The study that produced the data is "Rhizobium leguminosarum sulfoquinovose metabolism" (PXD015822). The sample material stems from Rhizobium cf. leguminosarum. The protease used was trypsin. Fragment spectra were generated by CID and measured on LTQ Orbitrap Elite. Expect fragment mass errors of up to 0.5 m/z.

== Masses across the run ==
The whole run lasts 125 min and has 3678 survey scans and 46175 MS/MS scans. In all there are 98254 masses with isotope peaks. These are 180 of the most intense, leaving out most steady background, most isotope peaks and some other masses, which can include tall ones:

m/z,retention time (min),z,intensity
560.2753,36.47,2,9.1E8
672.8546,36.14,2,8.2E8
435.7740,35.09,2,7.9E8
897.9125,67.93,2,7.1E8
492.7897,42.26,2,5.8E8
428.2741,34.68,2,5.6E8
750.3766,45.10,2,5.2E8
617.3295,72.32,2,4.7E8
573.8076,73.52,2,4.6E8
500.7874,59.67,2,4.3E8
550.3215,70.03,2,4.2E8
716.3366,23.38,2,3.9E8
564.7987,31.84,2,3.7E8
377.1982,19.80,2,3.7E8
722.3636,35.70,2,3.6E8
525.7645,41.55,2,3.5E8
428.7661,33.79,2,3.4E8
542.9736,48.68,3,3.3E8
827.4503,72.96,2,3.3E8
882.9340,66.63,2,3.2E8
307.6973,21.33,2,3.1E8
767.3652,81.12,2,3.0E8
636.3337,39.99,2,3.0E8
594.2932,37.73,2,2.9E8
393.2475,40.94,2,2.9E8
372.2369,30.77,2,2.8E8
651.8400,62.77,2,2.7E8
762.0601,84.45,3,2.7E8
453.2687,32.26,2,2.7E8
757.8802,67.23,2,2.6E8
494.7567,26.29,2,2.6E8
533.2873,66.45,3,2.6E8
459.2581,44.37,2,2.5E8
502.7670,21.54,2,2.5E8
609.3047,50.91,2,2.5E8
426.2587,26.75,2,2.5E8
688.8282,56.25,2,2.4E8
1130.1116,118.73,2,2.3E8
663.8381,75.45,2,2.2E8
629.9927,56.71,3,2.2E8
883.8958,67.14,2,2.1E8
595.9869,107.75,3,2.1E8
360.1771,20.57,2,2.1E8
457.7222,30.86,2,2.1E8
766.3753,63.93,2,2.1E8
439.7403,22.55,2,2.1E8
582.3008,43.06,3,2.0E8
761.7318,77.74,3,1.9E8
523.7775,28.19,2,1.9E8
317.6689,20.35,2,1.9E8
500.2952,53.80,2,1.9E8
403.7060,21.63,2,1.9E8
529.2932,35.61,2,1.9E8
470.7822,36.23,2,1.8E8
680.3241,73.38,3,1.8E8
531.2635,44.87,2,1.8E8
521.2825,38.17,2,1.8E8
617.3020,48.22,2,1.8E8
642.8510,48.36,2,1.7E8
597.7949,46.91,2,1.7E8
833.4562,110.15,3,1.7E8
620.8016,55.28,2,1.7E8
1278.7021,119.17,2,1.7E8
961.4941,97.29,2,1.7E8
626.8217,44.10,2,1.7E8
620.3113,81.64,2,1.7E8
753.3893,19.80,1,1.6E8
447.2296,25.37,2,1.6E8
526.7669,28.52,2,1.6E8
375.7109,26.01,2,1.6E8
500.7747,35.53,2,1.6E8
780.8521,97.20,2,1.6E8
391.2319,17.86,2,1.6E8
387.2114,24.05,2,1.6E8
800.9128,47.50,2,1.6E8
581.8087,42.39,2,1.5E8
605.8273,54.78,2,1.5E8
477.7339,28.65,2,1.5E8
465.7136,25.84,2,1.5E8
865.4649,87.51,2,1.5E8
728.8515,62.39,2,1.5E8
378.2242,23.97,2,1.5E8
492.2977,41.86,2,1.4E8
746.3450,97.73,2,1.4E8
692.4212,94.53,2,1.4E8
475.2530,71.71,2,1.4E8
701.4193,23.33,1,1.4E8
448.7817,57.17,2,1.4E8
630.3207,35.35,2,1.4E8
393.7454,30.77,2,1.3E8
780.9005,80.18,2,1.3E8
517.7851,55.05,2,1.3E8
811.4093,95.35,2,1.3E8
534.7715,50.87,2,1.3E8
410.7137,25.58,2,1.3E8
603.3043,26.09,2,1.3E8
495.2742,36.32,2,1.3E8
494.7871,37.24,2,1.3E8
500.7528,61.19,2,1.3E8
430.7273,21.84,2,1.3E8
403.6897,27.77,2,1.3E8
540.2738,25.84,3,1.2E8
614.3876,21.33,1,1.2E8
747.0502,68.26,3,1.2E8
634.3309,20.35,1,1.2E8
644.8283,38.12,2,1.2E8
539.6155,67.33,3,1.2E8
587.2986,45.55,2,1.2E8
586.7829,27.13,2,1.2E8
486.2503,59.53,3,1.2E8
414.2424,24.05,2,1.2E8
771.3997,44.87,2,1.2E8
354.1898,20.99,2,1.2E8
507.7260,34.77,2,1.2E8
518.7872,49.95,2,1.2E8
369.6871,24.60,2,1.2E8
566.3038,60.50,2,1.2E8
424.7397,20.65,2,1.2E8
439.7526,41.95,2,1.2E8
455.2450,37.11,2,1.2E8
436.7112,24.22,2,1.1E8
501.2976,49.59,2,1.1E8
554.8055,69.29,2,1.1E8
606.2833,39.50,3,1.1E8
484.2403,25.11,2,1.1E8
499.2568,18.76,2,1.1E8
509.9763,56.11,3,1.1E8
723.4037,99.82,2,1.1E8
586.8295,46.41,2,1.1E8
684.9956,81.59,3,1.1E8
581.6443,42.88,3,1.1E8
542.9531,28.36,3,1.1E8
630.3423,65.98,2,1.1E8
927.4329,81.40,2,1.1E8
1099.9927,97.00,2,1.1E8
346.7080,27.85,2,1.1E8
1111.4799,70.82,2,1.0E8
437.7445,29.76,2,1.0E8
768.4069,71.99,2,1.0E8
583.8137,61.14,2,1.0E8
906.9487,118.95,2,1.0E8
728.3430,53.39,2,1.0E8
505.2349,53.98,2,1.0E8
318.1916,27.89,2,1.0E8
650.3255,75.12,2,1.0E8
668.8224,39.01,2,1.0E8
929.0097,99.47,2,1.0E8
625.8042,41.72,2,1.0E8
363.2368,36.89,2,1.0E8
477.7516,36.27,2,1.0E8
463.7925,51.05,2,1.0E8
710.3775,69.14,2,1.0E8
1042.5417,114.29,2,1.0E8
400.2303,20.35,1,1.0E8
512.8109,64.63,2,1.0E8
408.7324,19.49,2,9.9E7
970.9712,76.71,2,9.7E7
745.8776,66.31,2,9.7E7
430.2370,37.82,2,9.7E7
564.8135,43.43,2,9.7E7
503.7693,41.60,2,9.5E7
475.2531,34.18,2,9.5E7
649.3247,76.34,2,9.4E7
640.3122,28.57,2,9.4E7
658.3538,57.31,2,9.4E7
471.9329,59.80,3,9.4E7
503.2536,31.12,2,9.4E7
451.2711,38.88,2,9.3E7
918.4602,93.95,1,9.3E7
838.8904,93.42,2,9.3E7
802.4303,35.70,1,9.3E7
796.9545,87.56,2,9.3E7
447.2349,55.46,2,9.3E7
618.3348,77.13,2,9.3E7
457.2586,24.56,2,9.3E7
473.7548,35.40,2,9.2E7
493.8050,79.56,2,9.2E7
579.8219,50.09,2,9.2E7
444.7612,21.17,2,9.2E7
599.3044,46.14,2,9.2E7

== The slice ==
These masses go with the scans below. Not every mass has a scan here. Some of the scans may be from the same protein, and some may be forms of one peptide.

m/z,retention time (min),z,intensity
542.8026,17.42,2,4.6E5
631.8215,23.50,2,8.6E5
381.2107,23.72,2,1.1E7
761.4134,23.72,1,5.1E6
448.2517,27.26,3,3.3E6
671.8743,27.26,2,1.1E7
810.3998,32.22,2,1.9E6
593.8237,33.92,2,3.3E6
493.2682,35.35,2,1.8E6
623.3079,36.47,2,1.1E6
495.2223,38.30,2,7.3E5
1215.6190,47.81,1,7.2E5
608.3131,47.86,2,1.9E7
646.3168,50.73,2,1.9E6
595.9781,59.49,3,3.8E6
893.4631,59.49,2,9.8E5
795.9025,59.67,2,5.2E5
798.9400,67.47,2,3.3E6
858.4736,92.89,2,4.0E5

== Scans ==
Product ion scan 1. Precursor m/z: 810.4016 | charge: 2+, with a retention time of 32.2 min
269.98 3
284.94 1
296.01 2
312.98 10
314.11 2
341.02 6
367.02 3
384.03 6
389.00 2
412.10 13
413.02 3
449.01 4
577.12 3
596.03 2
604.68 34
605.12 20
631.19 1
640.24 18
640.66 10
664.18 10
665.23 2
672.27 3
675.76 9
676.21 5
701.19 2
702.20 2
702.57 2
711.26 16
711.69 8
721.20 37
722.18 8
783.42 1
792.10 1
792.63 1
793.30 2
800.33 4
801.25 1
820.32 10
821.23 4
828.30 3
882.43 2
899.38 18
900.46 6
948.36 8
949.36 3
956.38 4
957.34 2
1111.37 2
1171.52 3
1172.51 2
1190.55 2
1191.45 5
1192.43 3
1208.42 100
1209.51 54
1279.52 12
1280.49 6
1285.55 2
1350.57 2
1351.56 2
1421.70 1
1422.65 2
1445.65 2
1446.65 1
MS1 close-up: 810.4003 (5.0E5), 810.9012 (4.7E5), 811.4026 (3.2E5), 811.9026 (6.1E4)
Matched peaks:
1208.42	y10
1209.51	y10 M+1
721.20	y6
604.68	y10++
640.24	y11++
899.38	b9
711.26	y13++
412.10	b5
1279.52	y11
312.98	a4
820.32	y7
664.18	y5
675.76	y12++
722.18	y6 M+1
948.36	y8
900.46	b9 M+1
1280.49	y11 M+1
341.02	b4
1191.45	y10-NH3
449.01	y3
956.38	b10
800.33	b8
821.23	y7 M+1
949.36	y8 M+1
577.12	y4
672.27	b7
1171.52	b12
1192.43	y10-NH3 M+1
269.98	b3
413.02	b5 M+1
1111.37	y9
1351.56	y12 M+1
1190.55	y10-H2O
1445.65	b14
1350.57	y12
1172.51	b12 M+1
665.23	y5 M+1
957.34	b10 M+1
1285.55	b13
1446.65	b14 M+1
801.25	b8 M+1
Best candidate: VVAAAPYQVGSQNC[Carbamidomethyl]R
How sure: almost certain
Other contenders: -
Protein: LipA protein (BMW22_13415, A0A1L3ZA76, Rhizobium leguminosarum)

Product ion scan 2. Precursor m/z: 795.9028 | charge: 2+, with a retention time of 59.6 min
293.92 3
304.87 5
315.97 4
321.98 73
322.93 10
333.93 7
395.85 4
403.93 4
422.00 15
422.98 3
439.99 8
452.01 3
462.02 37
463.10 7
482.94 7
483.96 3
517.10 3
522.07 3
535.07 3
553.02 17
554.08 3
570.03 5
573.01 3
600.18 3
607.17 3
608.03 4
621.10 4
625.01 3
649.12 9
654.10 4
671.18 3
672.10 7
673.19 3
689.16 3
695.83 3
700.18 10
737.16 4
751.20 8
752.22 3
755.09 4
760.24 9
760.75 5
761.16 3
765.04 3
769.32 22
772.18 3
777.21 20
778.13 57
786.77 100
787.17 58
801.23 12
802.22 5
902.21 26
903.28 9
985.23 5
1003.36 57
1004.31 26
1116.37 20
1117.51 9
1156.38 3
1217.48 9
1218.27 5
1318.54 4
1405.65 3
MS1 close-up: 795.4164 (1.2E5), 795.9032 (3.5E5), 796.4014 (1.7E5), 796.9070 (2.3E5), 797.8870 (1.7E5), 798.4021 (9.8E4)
Matched peaks:
786.77	prec-H2O++
1003.36	y9
902.21	y8
1004.31	y9 M+1
1116.37	y10
553.02	y5
801.23	y7
700.18	y6
1117.51	y10 M+1
1217.48	y11
903.28	y8 M+1
672.10	b7-NH3
570.03	b6-H2O
802.22	y7 M+1
1318.54	y12
689.16	b7
1405.65	y13
452.01	y4
293.92	y2
535.07	y5-H2O
671.18	b7-H2O
554.08	y5 M+1
772.18	b8-H2O
673.19	b7-NH3 M+1
Best candidate: QGSTTLTTTFTGTFK
How sure: almost certain
Other contenders: -
Protein: GTP cyclohydrolase 1 (folE, A0A1S9GPJ9, Rhizobium laguerreae)

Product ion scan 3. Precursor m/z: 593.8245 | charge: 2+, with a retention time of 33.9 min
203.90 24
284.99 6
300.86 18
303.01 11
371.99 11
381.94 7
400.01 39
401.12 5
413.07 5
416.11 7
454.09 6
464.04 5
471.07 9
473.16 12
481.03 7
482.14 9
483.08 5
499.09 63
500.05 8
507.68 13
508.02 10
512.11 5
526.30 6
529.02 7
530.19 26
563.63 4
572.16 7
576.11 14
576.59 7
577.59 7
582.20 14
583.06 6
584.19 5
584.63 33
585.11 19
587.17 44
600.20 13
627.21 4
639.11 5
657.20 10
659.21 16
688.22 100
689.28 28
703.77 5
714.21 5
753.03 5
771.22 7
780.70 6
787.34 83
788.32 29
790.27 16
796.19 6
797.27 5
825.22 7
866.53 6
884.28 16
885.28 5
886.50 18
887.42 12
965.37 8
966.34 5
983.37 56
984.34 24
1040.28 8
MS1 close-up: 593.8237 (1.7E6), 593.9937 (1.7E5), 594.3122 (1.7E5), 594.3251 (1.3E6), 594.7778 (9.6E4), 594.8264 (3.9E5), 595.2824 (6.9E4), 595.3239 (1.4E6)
Matched peaks:
688.22	y8
787.34	y9
499.09	b5
983.37	b11
587.17	y7
400.01	b4
584.63	prec-H2O++
788.32	y9 M+1
689.28	y8 M+1
530.19	y6
984.34	b11 M+1
203.90	y2
886.50	y10
300.86	b3
884.28	b10
582.20	b6-H2O
507.68	y11++
600.20	b6
473.16	y5
887.42	y10 M+1
371.99	a4
303.01	y3
657.20	b7
471.07	a5
482.14	b5-NH3
965.37	b11-H2O
1040.28	b12
500.05	b5 M+1
381.94	b4-H2O
771.22	b9
416.11	y4
572.16	a6
481.03	b5-H2O
401.12	b4 M+1
885.28	b10 M+1
714.21	b8
639.11	b7-H2O
Best candidate: GDQVVTGGGLVGK
How sure: almost certain
Other contenders: -
Protein: Sec translocon accessory complex subunit YajC (yajC, A0A1Q8HNW1, Rhizobium leguminosarum)

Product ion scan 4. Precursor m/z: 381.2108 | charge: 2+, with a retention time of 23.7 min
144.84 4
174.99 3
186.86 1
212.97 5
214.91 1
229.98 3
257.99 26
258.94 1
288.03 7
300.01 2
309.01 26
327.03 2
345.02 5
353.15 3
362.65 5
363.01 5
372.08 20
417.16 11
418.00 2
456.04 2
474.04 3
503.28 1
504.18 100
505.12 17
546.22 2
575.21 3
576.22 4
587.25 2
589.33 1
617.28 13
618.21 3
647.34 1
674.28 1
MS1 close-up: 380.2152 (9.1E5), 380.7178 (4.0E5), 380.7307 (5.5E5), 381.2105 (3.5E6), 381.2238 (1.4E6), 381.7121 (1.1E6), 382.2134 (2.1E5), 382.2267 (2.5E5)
Matched peaks:
504.18	y4
309.01	y5++
257.99	b3
372.08	prec-H2O++
505.12	y4 M+1
617.28	y5
417.16	y3
288.03	y2
345.02	b4
144.84	b2
229.98	a3
618.21	y5 M+1
474.04	b5
174.99	y1
456.04	b5-H2O
300.01	y5-H2O++
327.03	b4-H2O
418.00	y3 M+1
Best candidate: SGISEIR
How sure: highly likely
Other contenders: -
Protein: Sec translocon accessory complex subunit YajC (yajC, A0A1Q8HNW1, Rhizobium leguminosarum)

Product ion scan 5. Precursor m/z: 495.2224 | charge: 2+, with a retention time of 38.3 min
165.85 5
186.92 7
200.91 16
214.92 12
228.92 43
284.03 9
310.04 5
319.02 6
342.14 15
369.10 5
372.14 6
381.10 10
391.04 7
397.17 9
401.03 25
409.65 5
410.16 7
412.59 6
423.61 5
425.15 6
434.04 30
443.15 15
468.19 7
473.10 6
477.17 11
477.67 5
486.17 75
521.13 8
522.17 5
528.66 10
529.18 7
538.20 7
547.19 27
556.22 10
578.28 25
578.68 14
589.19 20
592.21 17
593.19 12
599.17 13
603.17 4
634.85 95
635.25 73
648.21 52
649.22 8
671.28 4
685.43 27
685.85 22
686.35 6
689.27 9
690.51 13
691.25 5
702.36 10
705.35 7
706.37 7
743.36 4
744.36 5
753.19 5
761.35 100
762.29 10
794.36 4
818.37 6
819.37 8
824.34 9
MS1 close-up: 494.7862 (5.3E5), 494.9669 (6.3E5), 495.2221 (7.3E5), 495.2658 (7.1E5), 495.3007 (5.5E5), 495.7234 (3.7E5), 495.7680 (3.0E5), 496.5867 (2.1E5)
Matched peaks: no ion series assigned
Best candidate: no peptide assigned

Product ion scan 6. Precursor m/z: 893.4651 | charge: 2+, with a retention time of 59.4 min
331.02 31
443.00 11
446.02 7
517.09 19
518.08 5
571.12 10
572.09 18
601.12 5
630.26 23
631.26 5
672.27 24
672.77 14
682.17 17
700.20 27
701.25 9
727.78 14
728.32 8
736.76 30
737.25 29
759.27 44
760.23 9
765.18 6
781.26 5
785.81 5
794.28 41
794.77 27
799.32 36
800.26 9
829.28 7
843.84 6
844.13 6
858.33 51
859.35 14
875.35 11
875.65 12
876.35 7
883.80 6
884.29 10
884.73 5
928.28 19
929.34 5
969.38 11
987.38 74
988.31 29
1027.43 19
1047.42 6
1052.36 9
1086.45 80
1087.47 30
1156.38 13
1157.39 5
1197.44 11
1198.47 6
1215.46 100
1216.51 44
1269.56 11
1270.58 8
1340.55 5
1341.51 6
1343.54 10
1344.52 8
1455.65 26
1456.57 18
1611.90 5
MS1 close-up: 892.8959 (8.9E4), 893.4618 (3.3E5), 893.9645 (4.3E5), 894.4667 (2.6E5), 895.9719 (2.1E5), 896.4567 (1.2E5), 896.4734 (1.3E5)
Matched peaks:
1215.46	y11
1086.45	y10
987.38	y9
858.33	y8
1216.51	y11 M+1
759.27	y7
794.28	y14++
799.32	b7
331.02	y3
1087.47	y10 M+1
736.76	y13++
988.31	y9 M+1
700.20	b6
1455.65	b13
630.26	y6
517.09	y5
928.28	b8
1027.43	b9
1456.57	b13 M+1
682.17	b6-H2O
859.35	y8 M+1
672.77	y12++
727.78	y13-H2O++
1156.38	b10
1269.56	b11
1197.44	y11-H2O
443.00	b4
969.38	y9-H2O
1343.54	y12
884.29	prec-H2O++
571.12	b5
800.26	b7 M+1
760.23	y7 M+1
701.25	b6 M+1
1344.52	y12 M+1
1270.58	b11 M+1
446.02	y4
843.84	y15++
929.34	b8 M+1
781.26	b7-H2O
518.08	y5 M+1
631.26	y6 M+1
1157.39	b10 M+1
1340.55	b12
Best candidate: VVDEKEVEVEIADGVR
How sure: almost certain
Other contenders: -
Protein: Sec translocon accessory complex subunit YajC (yajC, A0A1Q8HNW1, Rhizobium leguminosarum)

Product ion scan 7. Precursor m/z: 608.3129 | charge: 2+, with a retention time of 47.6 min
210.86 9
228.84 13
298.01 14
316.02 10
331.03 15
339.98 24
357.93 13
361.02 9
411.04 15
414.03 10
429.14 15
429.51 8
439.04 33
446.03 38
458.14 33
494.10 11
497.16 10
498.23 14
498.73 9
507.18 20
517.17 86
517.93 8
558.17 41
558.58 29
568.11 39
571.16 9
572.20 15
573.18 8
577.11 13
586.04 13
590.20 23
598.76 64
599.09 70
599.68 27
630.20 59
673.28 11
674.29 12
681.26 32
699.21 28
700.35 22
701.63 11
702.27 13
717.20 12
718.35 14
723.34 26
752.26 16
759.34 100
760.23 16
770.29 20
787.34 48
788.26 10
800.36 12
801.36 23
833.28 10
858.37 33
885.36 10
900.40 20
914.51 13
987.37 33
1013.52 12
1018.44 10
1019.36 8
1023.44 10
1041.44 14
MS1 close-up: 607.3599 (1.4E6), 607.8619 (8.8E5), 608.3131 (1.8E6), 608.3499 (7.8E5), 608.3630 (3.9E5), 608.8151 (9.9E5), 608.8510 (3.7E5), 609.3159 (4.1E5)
Against scan 6, the neutral mass is about 570.30 Da lighter. Recurring here: that scan's y3, y4, y5, y6, y7, y8 and y9. Moved by the same mass: scan 6's b8 to 357.93 (b3 here), b11 to 699.21 (b6 here), b12 to 770.29 (b7 here), b13 to 885.36 (b8 here).
Matched peaks:
759.34	y7
517.17	y5
599.09	prec-H2O++
630.20	y6
568.11	b5-H2O
446.03	y4
858.37	y8
987.37	y9
439.04	b4-H2O
681.26	b6-H2O
699.21	b6
339.98	b3-H2O
770.29	b7
752.26	b7-H2O
760.23	y7 M+1
429.14	a4 or y4-NH3
331.03	y3
1041.44	b10
357.93	b3
885.36	b8
1023.44	b10-H2O
Best candidate: EVEVEIADGVR
How sure: almost certain
Other contenders: -
Protein: Sec translocon accessory complex subunit YajC (yajC, A0A1Q8HNW1, Rhizobium leguminosarum)

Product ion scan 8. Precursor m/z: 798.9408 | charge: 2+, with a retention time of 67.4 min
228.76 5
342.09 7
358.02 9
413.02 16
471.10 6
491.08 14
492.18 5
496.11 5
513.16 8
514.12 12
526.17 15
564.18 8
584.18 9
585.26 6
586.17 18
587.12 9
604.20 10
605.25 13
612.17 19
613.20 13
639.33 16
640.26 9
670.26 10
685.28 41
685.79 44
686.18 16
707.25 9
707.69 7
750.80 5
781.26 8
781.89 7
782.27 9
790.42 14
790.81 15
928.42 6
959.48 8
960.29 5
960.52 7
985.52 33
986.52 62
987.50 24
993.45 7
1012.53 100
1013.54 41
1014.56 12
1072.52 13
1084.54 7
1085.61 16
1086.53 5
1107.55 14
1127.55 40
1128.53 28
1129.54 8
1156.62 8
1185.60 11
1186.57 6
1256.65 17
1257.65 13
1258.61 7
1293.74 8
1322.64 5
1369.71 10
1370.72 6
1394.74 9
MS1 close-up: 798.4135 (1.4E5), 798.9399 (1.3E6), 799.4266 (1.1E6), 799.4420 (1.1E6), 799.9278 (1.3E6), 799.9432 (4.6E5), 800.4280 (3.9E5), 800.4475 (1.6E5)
Matched peaks:
685.28	y6-H2O
985.52	y9
612.17	b7
586.17	y5-H2O
491.08	y4
604.20	y5
782.27	y7-H2O
584.18	a7
513.16	b6
993.45	b11
1084.54	y10
928.42	y8
492.18	y4 M+1
496.11	b6-NH3
Best candidate: ALEGAAVGQPVLWTGK
How sure: highly likely
Other contenders: -
Protein: LipA protein (BMW22_13415, A0A1L3ZA76, Rhizobium leguminosarum)

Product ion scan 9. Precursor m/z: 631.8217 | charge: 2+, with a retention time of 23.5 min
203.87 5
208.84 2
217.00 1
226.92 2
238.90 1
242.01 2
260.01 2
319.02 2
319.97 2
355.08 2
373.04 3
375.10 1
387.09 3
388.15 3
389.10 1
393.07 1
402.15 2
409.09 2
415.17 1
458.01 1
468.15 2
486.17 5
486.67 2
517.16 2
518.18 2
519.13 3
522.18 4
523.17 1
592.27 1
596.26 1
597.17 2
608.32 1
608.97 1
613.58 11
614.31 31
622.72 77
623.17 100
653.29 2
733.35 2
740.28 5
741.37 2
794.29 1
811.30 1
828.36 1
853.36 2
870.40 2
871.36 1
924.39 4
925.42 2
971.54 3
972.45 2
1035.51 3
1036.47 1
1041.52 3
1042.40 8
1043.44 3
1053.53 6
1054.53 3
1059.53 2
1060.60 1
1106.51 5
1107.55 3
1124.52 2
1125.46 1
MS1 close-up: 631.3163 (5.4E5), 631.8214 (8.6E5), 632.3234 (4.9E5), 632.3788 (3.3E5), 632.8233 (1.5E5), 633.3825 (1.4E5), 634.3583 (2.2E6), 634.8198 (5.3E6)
Matched peaks:
623.17	prec-H2O++
614.31	y6-H2O or b5-NH3
1042.40	b9-NH3
203.87	y2
486.17	y9++
1041.52	b9-H2O
971.54	y9
519.13	y5
1043.44	b9-NH3 M+1
733.35	y7
870.40	y8
972.45	y9 M+1
Best candidate: QYTHTLTVDGK
How sure: almost certain
Other contenders: -
Protein: LipA protein (BMW22_13415, A0A1L3ZA76, Rhizobium leguminosarum)

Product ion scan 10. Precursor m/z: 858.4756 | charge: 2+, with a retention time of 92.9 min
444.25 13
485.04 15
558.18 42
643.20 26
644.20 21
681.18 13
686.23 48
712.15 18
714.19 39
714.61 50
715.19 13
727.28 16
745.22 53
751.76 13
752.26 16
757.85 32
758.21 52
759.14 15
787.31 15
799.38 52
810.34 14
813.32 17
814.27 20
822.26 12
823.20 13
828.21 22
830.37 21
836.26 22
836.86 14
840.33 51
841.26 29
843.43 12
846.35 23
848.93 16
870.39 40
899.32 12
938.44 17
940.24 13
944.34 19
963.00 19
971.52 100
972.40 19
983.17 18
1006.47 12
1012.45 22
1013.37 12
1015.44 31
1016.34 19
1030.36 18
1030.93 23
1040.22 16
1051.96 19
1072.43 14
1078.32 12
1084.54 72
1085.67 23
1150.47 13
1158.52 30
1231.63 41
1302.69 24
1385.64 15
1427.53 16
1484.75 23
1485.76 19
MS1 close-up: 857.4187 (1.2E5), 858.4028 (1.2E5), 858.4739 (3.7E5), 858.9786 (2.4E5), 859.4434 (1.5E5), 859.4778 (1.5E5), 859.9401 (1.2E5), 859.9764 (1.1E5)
Matched peaks:
971.52	y10
1084.54	y11
745.22	b8
799.38	y8
686.23	y7
558.18	y6
1231.63	y12
870.39	y9
1158.52	b12
1302.69	y13
846.35	b9
1484.75	b16
1085.67	y11 M+1
1012.45	b11-H2O
1485.76	b16 M+1
972.40	y10 M+1
1030.36	b11
727.28	b8-H2O
1385.64	b15
485.04	b6
444.25	y4
899.32	b10-H2O
1013.37	b11-H2O M+1
Best candidate: PSASAAFITALQGGIVGR
How sure: about even
Other contenders: PSASAAFLTALQGGLVGR [about even]
Protein: LipA protein (BMW22_13415, A0A1L3ZA76, Rhizobium leguminosarum)

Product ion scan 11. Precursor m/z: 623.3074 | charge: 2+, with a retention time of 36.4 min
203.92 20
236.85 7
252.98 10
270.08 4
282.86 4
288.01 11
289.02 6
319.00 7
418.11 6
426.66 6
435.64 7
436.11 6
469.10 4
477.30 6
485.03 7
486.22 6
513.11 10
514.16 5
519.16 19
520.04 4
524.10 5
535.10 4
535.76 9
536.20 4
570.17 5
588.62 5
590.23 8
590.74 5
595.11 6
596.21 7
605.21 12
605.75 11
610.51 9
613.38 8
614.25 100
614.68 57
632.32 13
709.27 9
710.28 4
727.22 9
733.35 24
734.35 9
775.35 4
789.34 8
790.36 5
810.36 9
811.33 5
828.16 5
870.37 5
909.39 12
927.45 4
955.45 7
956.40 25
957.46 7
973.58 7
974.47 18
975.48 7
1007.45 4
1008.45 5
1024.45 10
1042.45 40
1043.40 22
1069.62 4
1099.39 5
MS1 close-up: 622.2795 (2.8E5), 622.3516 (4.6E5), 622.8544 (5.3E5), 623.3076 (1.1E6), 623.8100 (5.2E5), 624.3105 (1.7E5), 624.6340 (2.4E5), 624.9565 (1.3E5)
Relative to scan 9, the neutral mass is about 17.03 Da lighter. The peaks in common include scan 9's y5, y7 and y8.
Matched peaks:
614.68	prec-H2O++
1042.45	b9
733.35	y7
1043.40	b9 M+1
519.16	y5
632.32	y6
909.39	b8-H2O
1024.45	b9-H2O
513.11	b4
734.35	y7 M+1
709.27	b6-H2O
727.22	b6
810.36	b7-H2O
596.21	b5-H2O
319.00	y3
435.64	y8++
418.11	y4
1099.39	b10
870.37	y8
520.04	y5 M+1
927.45	b8
Best candidate: [Gln->pyro-Glu]-QYTHTLTVDGK
How sure: almost certain
Other contenders: -
Protein: LipA protein (BMW22_13415, A0A1L3ZA76, Rhizobium leguminosarum)

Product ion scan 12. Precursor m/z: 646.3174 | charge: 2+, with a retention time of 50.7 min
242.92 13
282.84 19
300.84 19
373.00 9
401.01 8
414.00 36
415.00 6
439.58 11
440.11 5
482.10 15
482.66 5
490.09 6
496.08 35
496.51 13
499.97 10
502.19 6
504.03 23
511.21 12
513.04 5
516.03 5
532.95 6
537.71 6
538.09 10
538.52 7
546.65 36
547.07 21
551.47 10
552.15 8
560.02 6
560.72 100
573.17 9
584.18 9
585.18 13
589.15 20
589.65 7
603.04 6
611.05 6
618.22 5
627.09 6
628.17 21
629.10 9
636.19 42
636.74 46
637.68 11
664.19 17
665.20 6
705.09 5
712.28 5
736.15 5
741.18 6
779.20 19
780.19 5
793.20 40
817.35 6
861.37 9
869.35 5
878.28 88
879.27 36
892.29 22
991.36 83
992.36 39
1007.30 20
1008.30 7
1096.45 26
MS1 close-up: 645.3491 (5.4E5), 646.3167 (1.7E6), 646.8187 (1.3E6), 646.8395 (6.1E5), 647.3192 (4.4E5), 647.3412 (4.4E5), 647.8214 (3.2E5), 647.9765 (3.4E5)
Matched peaks: no ion series assigned
Best candidate: unassigned

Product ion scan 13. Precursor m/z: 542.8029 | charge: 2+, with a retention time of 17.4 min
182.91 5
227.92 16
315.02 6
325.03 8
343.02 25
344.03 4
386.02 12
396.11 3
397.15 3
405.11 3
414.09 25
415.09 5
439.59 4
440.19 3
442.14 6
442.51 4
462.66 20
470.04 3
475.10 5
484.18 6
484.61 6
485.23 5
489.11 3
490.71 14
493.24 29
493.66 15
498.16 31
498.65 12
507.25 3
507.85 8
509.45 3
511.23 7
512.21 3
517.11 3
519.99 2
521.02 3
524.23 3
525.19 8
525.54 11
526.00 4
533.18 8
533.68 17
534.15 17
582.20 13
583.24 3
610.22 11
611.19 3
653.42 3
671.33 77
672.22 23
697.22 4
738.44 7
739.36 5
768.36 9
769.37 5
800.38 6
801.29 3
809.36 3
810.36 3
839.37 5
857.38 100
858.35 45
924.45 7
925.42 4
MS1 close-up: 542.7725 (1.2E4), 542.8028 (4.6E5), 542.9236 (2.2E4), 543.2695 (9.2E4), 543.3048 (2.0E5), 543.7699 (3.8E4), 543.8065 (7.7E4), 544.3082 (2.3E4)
Matched peaks:
857.38	y9
671.33	y7
858.35	y9 M+1
498.16	b10++
414.09	b4
672.22	y7 M+1
462.66	b9++
533.68	prec-H2O++
493.66	y10++
610.22	b6
924.45	b9
511.23	b5
738.44	b7
800.38	y8
415.09	b4 M+1
475.10	y5
839.37	y9-H2O
925.42	b9 M+1
809.36	b8
396.11	b4-H2O
512.21	b5 M+1
611.19	b6 M+1
801.29	y8 M+1
Best candidate: VKGEPVKADAA
How sure: almost certain
Other contenders: -
Protein: Sec translocon accessory complex subunit YajC (yajC, A0A1Q8HNW1, Rhizobium leguminosarum)

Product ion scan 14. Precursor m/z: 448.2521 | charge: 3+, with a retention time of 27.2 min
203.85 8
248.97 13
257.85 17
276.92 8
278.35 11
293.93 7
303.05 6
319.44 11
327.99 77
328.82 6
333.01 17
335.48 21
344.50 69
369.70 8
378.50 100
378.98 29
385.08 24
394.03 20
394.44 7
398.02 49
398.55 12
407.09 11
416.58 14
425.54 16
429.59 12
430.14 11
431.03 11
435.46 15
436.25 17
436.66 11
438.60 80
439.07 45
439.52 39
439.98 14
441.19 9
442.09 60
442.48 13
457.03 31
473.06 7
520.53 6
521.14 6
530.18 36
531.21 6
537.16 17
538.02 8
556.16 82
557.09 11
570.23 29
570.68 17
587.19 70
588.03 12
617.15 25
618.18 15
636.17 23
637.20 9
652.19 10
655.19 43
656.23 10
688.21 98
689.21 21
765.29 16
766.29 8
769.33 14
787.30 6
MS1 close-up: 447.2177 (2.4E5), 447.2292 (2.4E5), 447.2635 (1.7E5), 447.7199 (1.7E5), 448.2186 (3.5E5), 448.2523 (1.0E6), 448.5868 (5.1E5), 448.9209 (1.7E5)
Against scan 3, this peptide measures about 156.10 Da heavier. The peaks in common include scan 3's y2, y3, y5, y6, y7, y8 and y9. Shifted by that mass: that scan's b3 to 457.03 (b4 here), b4 to 556.16 (b5 here), b5 to 655.19 (b6 here).
Matched peaks:
378.50	b7++
688.21	y8
556.16	b5
327.99	b6++
587.19	y7
344.50	y8++
442.09	prec-H2O+++
439.07	b4-H2O
655.19	b6
530.18	y6
457.03	b4
689.21	y8 M+1
394.03	y9++
570.68	b12++
588.03	y7 M+1
407.09	b8++
557.09	b5 M+1
656.23	b6 M+1
203.85	y2
369.70	b7-H2O++
473.06	y5
293.93	y7++
303.05	y3
521.14	b11++
531.21	y6 M+1
787.30	y9
Best candidate: RGDQVVTGGGLVGK
How sure: almost certain
Other contenders: -
Protein: Sec translocon accessory complex subunit YajC (yajC, A0A1Q8HNW1, Rhizobium leguminosarum)

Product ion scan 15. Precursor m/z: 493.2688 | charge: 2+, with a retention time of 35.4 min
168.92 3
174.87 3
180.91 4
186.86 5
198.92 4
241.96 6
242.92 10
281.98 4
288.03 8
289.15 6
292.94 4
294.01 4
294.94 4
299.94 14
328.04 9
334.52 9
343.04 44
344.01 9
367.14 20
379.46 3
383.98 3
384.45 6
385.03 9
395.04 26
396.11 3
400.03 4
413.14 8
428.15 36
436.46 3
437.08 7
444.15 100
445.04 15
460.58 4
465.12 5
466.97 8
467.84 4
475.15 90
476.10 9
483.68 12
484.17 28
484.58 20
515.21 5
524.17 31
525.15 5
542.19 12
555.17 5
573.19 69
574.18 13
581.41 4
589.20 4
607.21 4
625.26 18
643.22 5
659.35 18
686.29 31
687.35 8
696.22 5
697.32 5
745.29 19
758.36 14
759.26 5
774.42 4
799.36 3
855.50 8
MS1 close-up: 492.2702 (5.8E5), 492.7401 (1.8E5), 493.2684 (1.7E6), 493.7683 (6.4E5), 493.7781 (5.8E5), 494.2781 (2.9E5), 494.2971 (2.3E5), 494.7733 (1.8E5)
Matched peaks:
444.15	y4
573.19	y5
343.04	y3
686.29	y6
524.17	b5-H2O
484.17	prec-H2O++
395.04	b4-H2O
625.26	b6-H2O
445.04	y4 M+1
299.94	b3
574.18	y5 M+1
542.19	b5
413.14	b4
687.35	y6 M+1
525.15	b5-H2O M+1
643.22	b6
555.17	y5-H2O
281.98	b3-H2O
168.92	b2-H2O
396.11	b4-H2O M+1
799.36	y7
Best candidate: EGLLETPAR
How sure: about even
Other contenders: EGLIETPAR [about even]
Protein: GTP cyclohydrolase 1 (folE, A0A1S9GPJ9, Rhizobium laguerreae)

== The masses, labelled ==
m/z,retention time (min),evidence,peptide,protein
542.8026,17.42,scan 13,VKGEPVKADAA,yajC
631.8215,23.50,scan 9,QYTHTLTVDGK,LipA protein (A0A1L3ZA76)
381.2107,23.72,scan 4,SGISEIR,yajC
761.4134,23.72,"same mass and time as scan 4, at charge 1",SGISEIR,yajC
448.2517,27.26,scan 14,RGDQVVTGGGLVGK,yajC
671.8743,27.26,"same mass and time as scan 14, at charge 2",RGDQVVTGGGLVGK,yajC
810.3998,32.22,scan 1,VVAAAPYQVGSQNC[Carbamidomethyl]R,LipA protein (A0A1L3ZA76)
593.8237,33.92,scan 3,GDQVVTGGGLVGK,yajC
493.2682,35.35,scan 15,EGLLETPAR (I or L uncertain),folE
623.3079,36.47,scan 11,[Gln->pyro-Glu]-QYTHTLTVDGK,LipA protein (A0A1L3ZA76)
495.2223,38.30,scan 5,unknown,-
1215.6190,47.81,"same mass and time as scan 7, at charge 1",EVEVEIADGVR,yajC
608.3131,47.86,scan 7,EVEVEIADGVR,yajC
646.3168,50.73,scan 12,unknown,-
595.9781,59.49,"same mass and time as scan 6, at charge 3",VVDEKEVEVEIADGVR,yajC
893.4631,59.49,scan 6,VVDEKEVEVEIADGVR,yajC
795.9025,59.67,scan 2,QGSTTLTTTFTGTFK,folE
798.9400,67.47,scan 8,ALEGAAVGQPVLWTGK,LipA protein (A0A1L3ZA76)
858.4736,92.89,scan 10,PSASAAFITALQGGIVGR (I or L uncertain),LipA protein (A0A1L3ZA76)

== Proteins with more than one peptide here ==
- Scans 1, 8, 9, 10 and 11: 4 peptides of LipA protein (BMW22_13415, A0A1L3ZA76, Rhizobium leguminosarum). These scans cover residues 38-55, 75-90 and 96-121 of its 140 residues.
- Scans 2 and 15: 2 peptides of GTP cyclohydrolase 1 (folE, A0A1S9GPJ9, Rhizobium laguerreae). These scans cover residues 41-49 and 174-188 of its 204 residues.
- Scans 3, 4, 6, 7, 13 and 14: 6 peptides of Sec translocon accessory complex subunit YajC (yajC, A0A1Q8HNW1, Rhizobium leguminosarum). These scans cover residues 60-73, 77-92 and 98-115 of its 115 residues.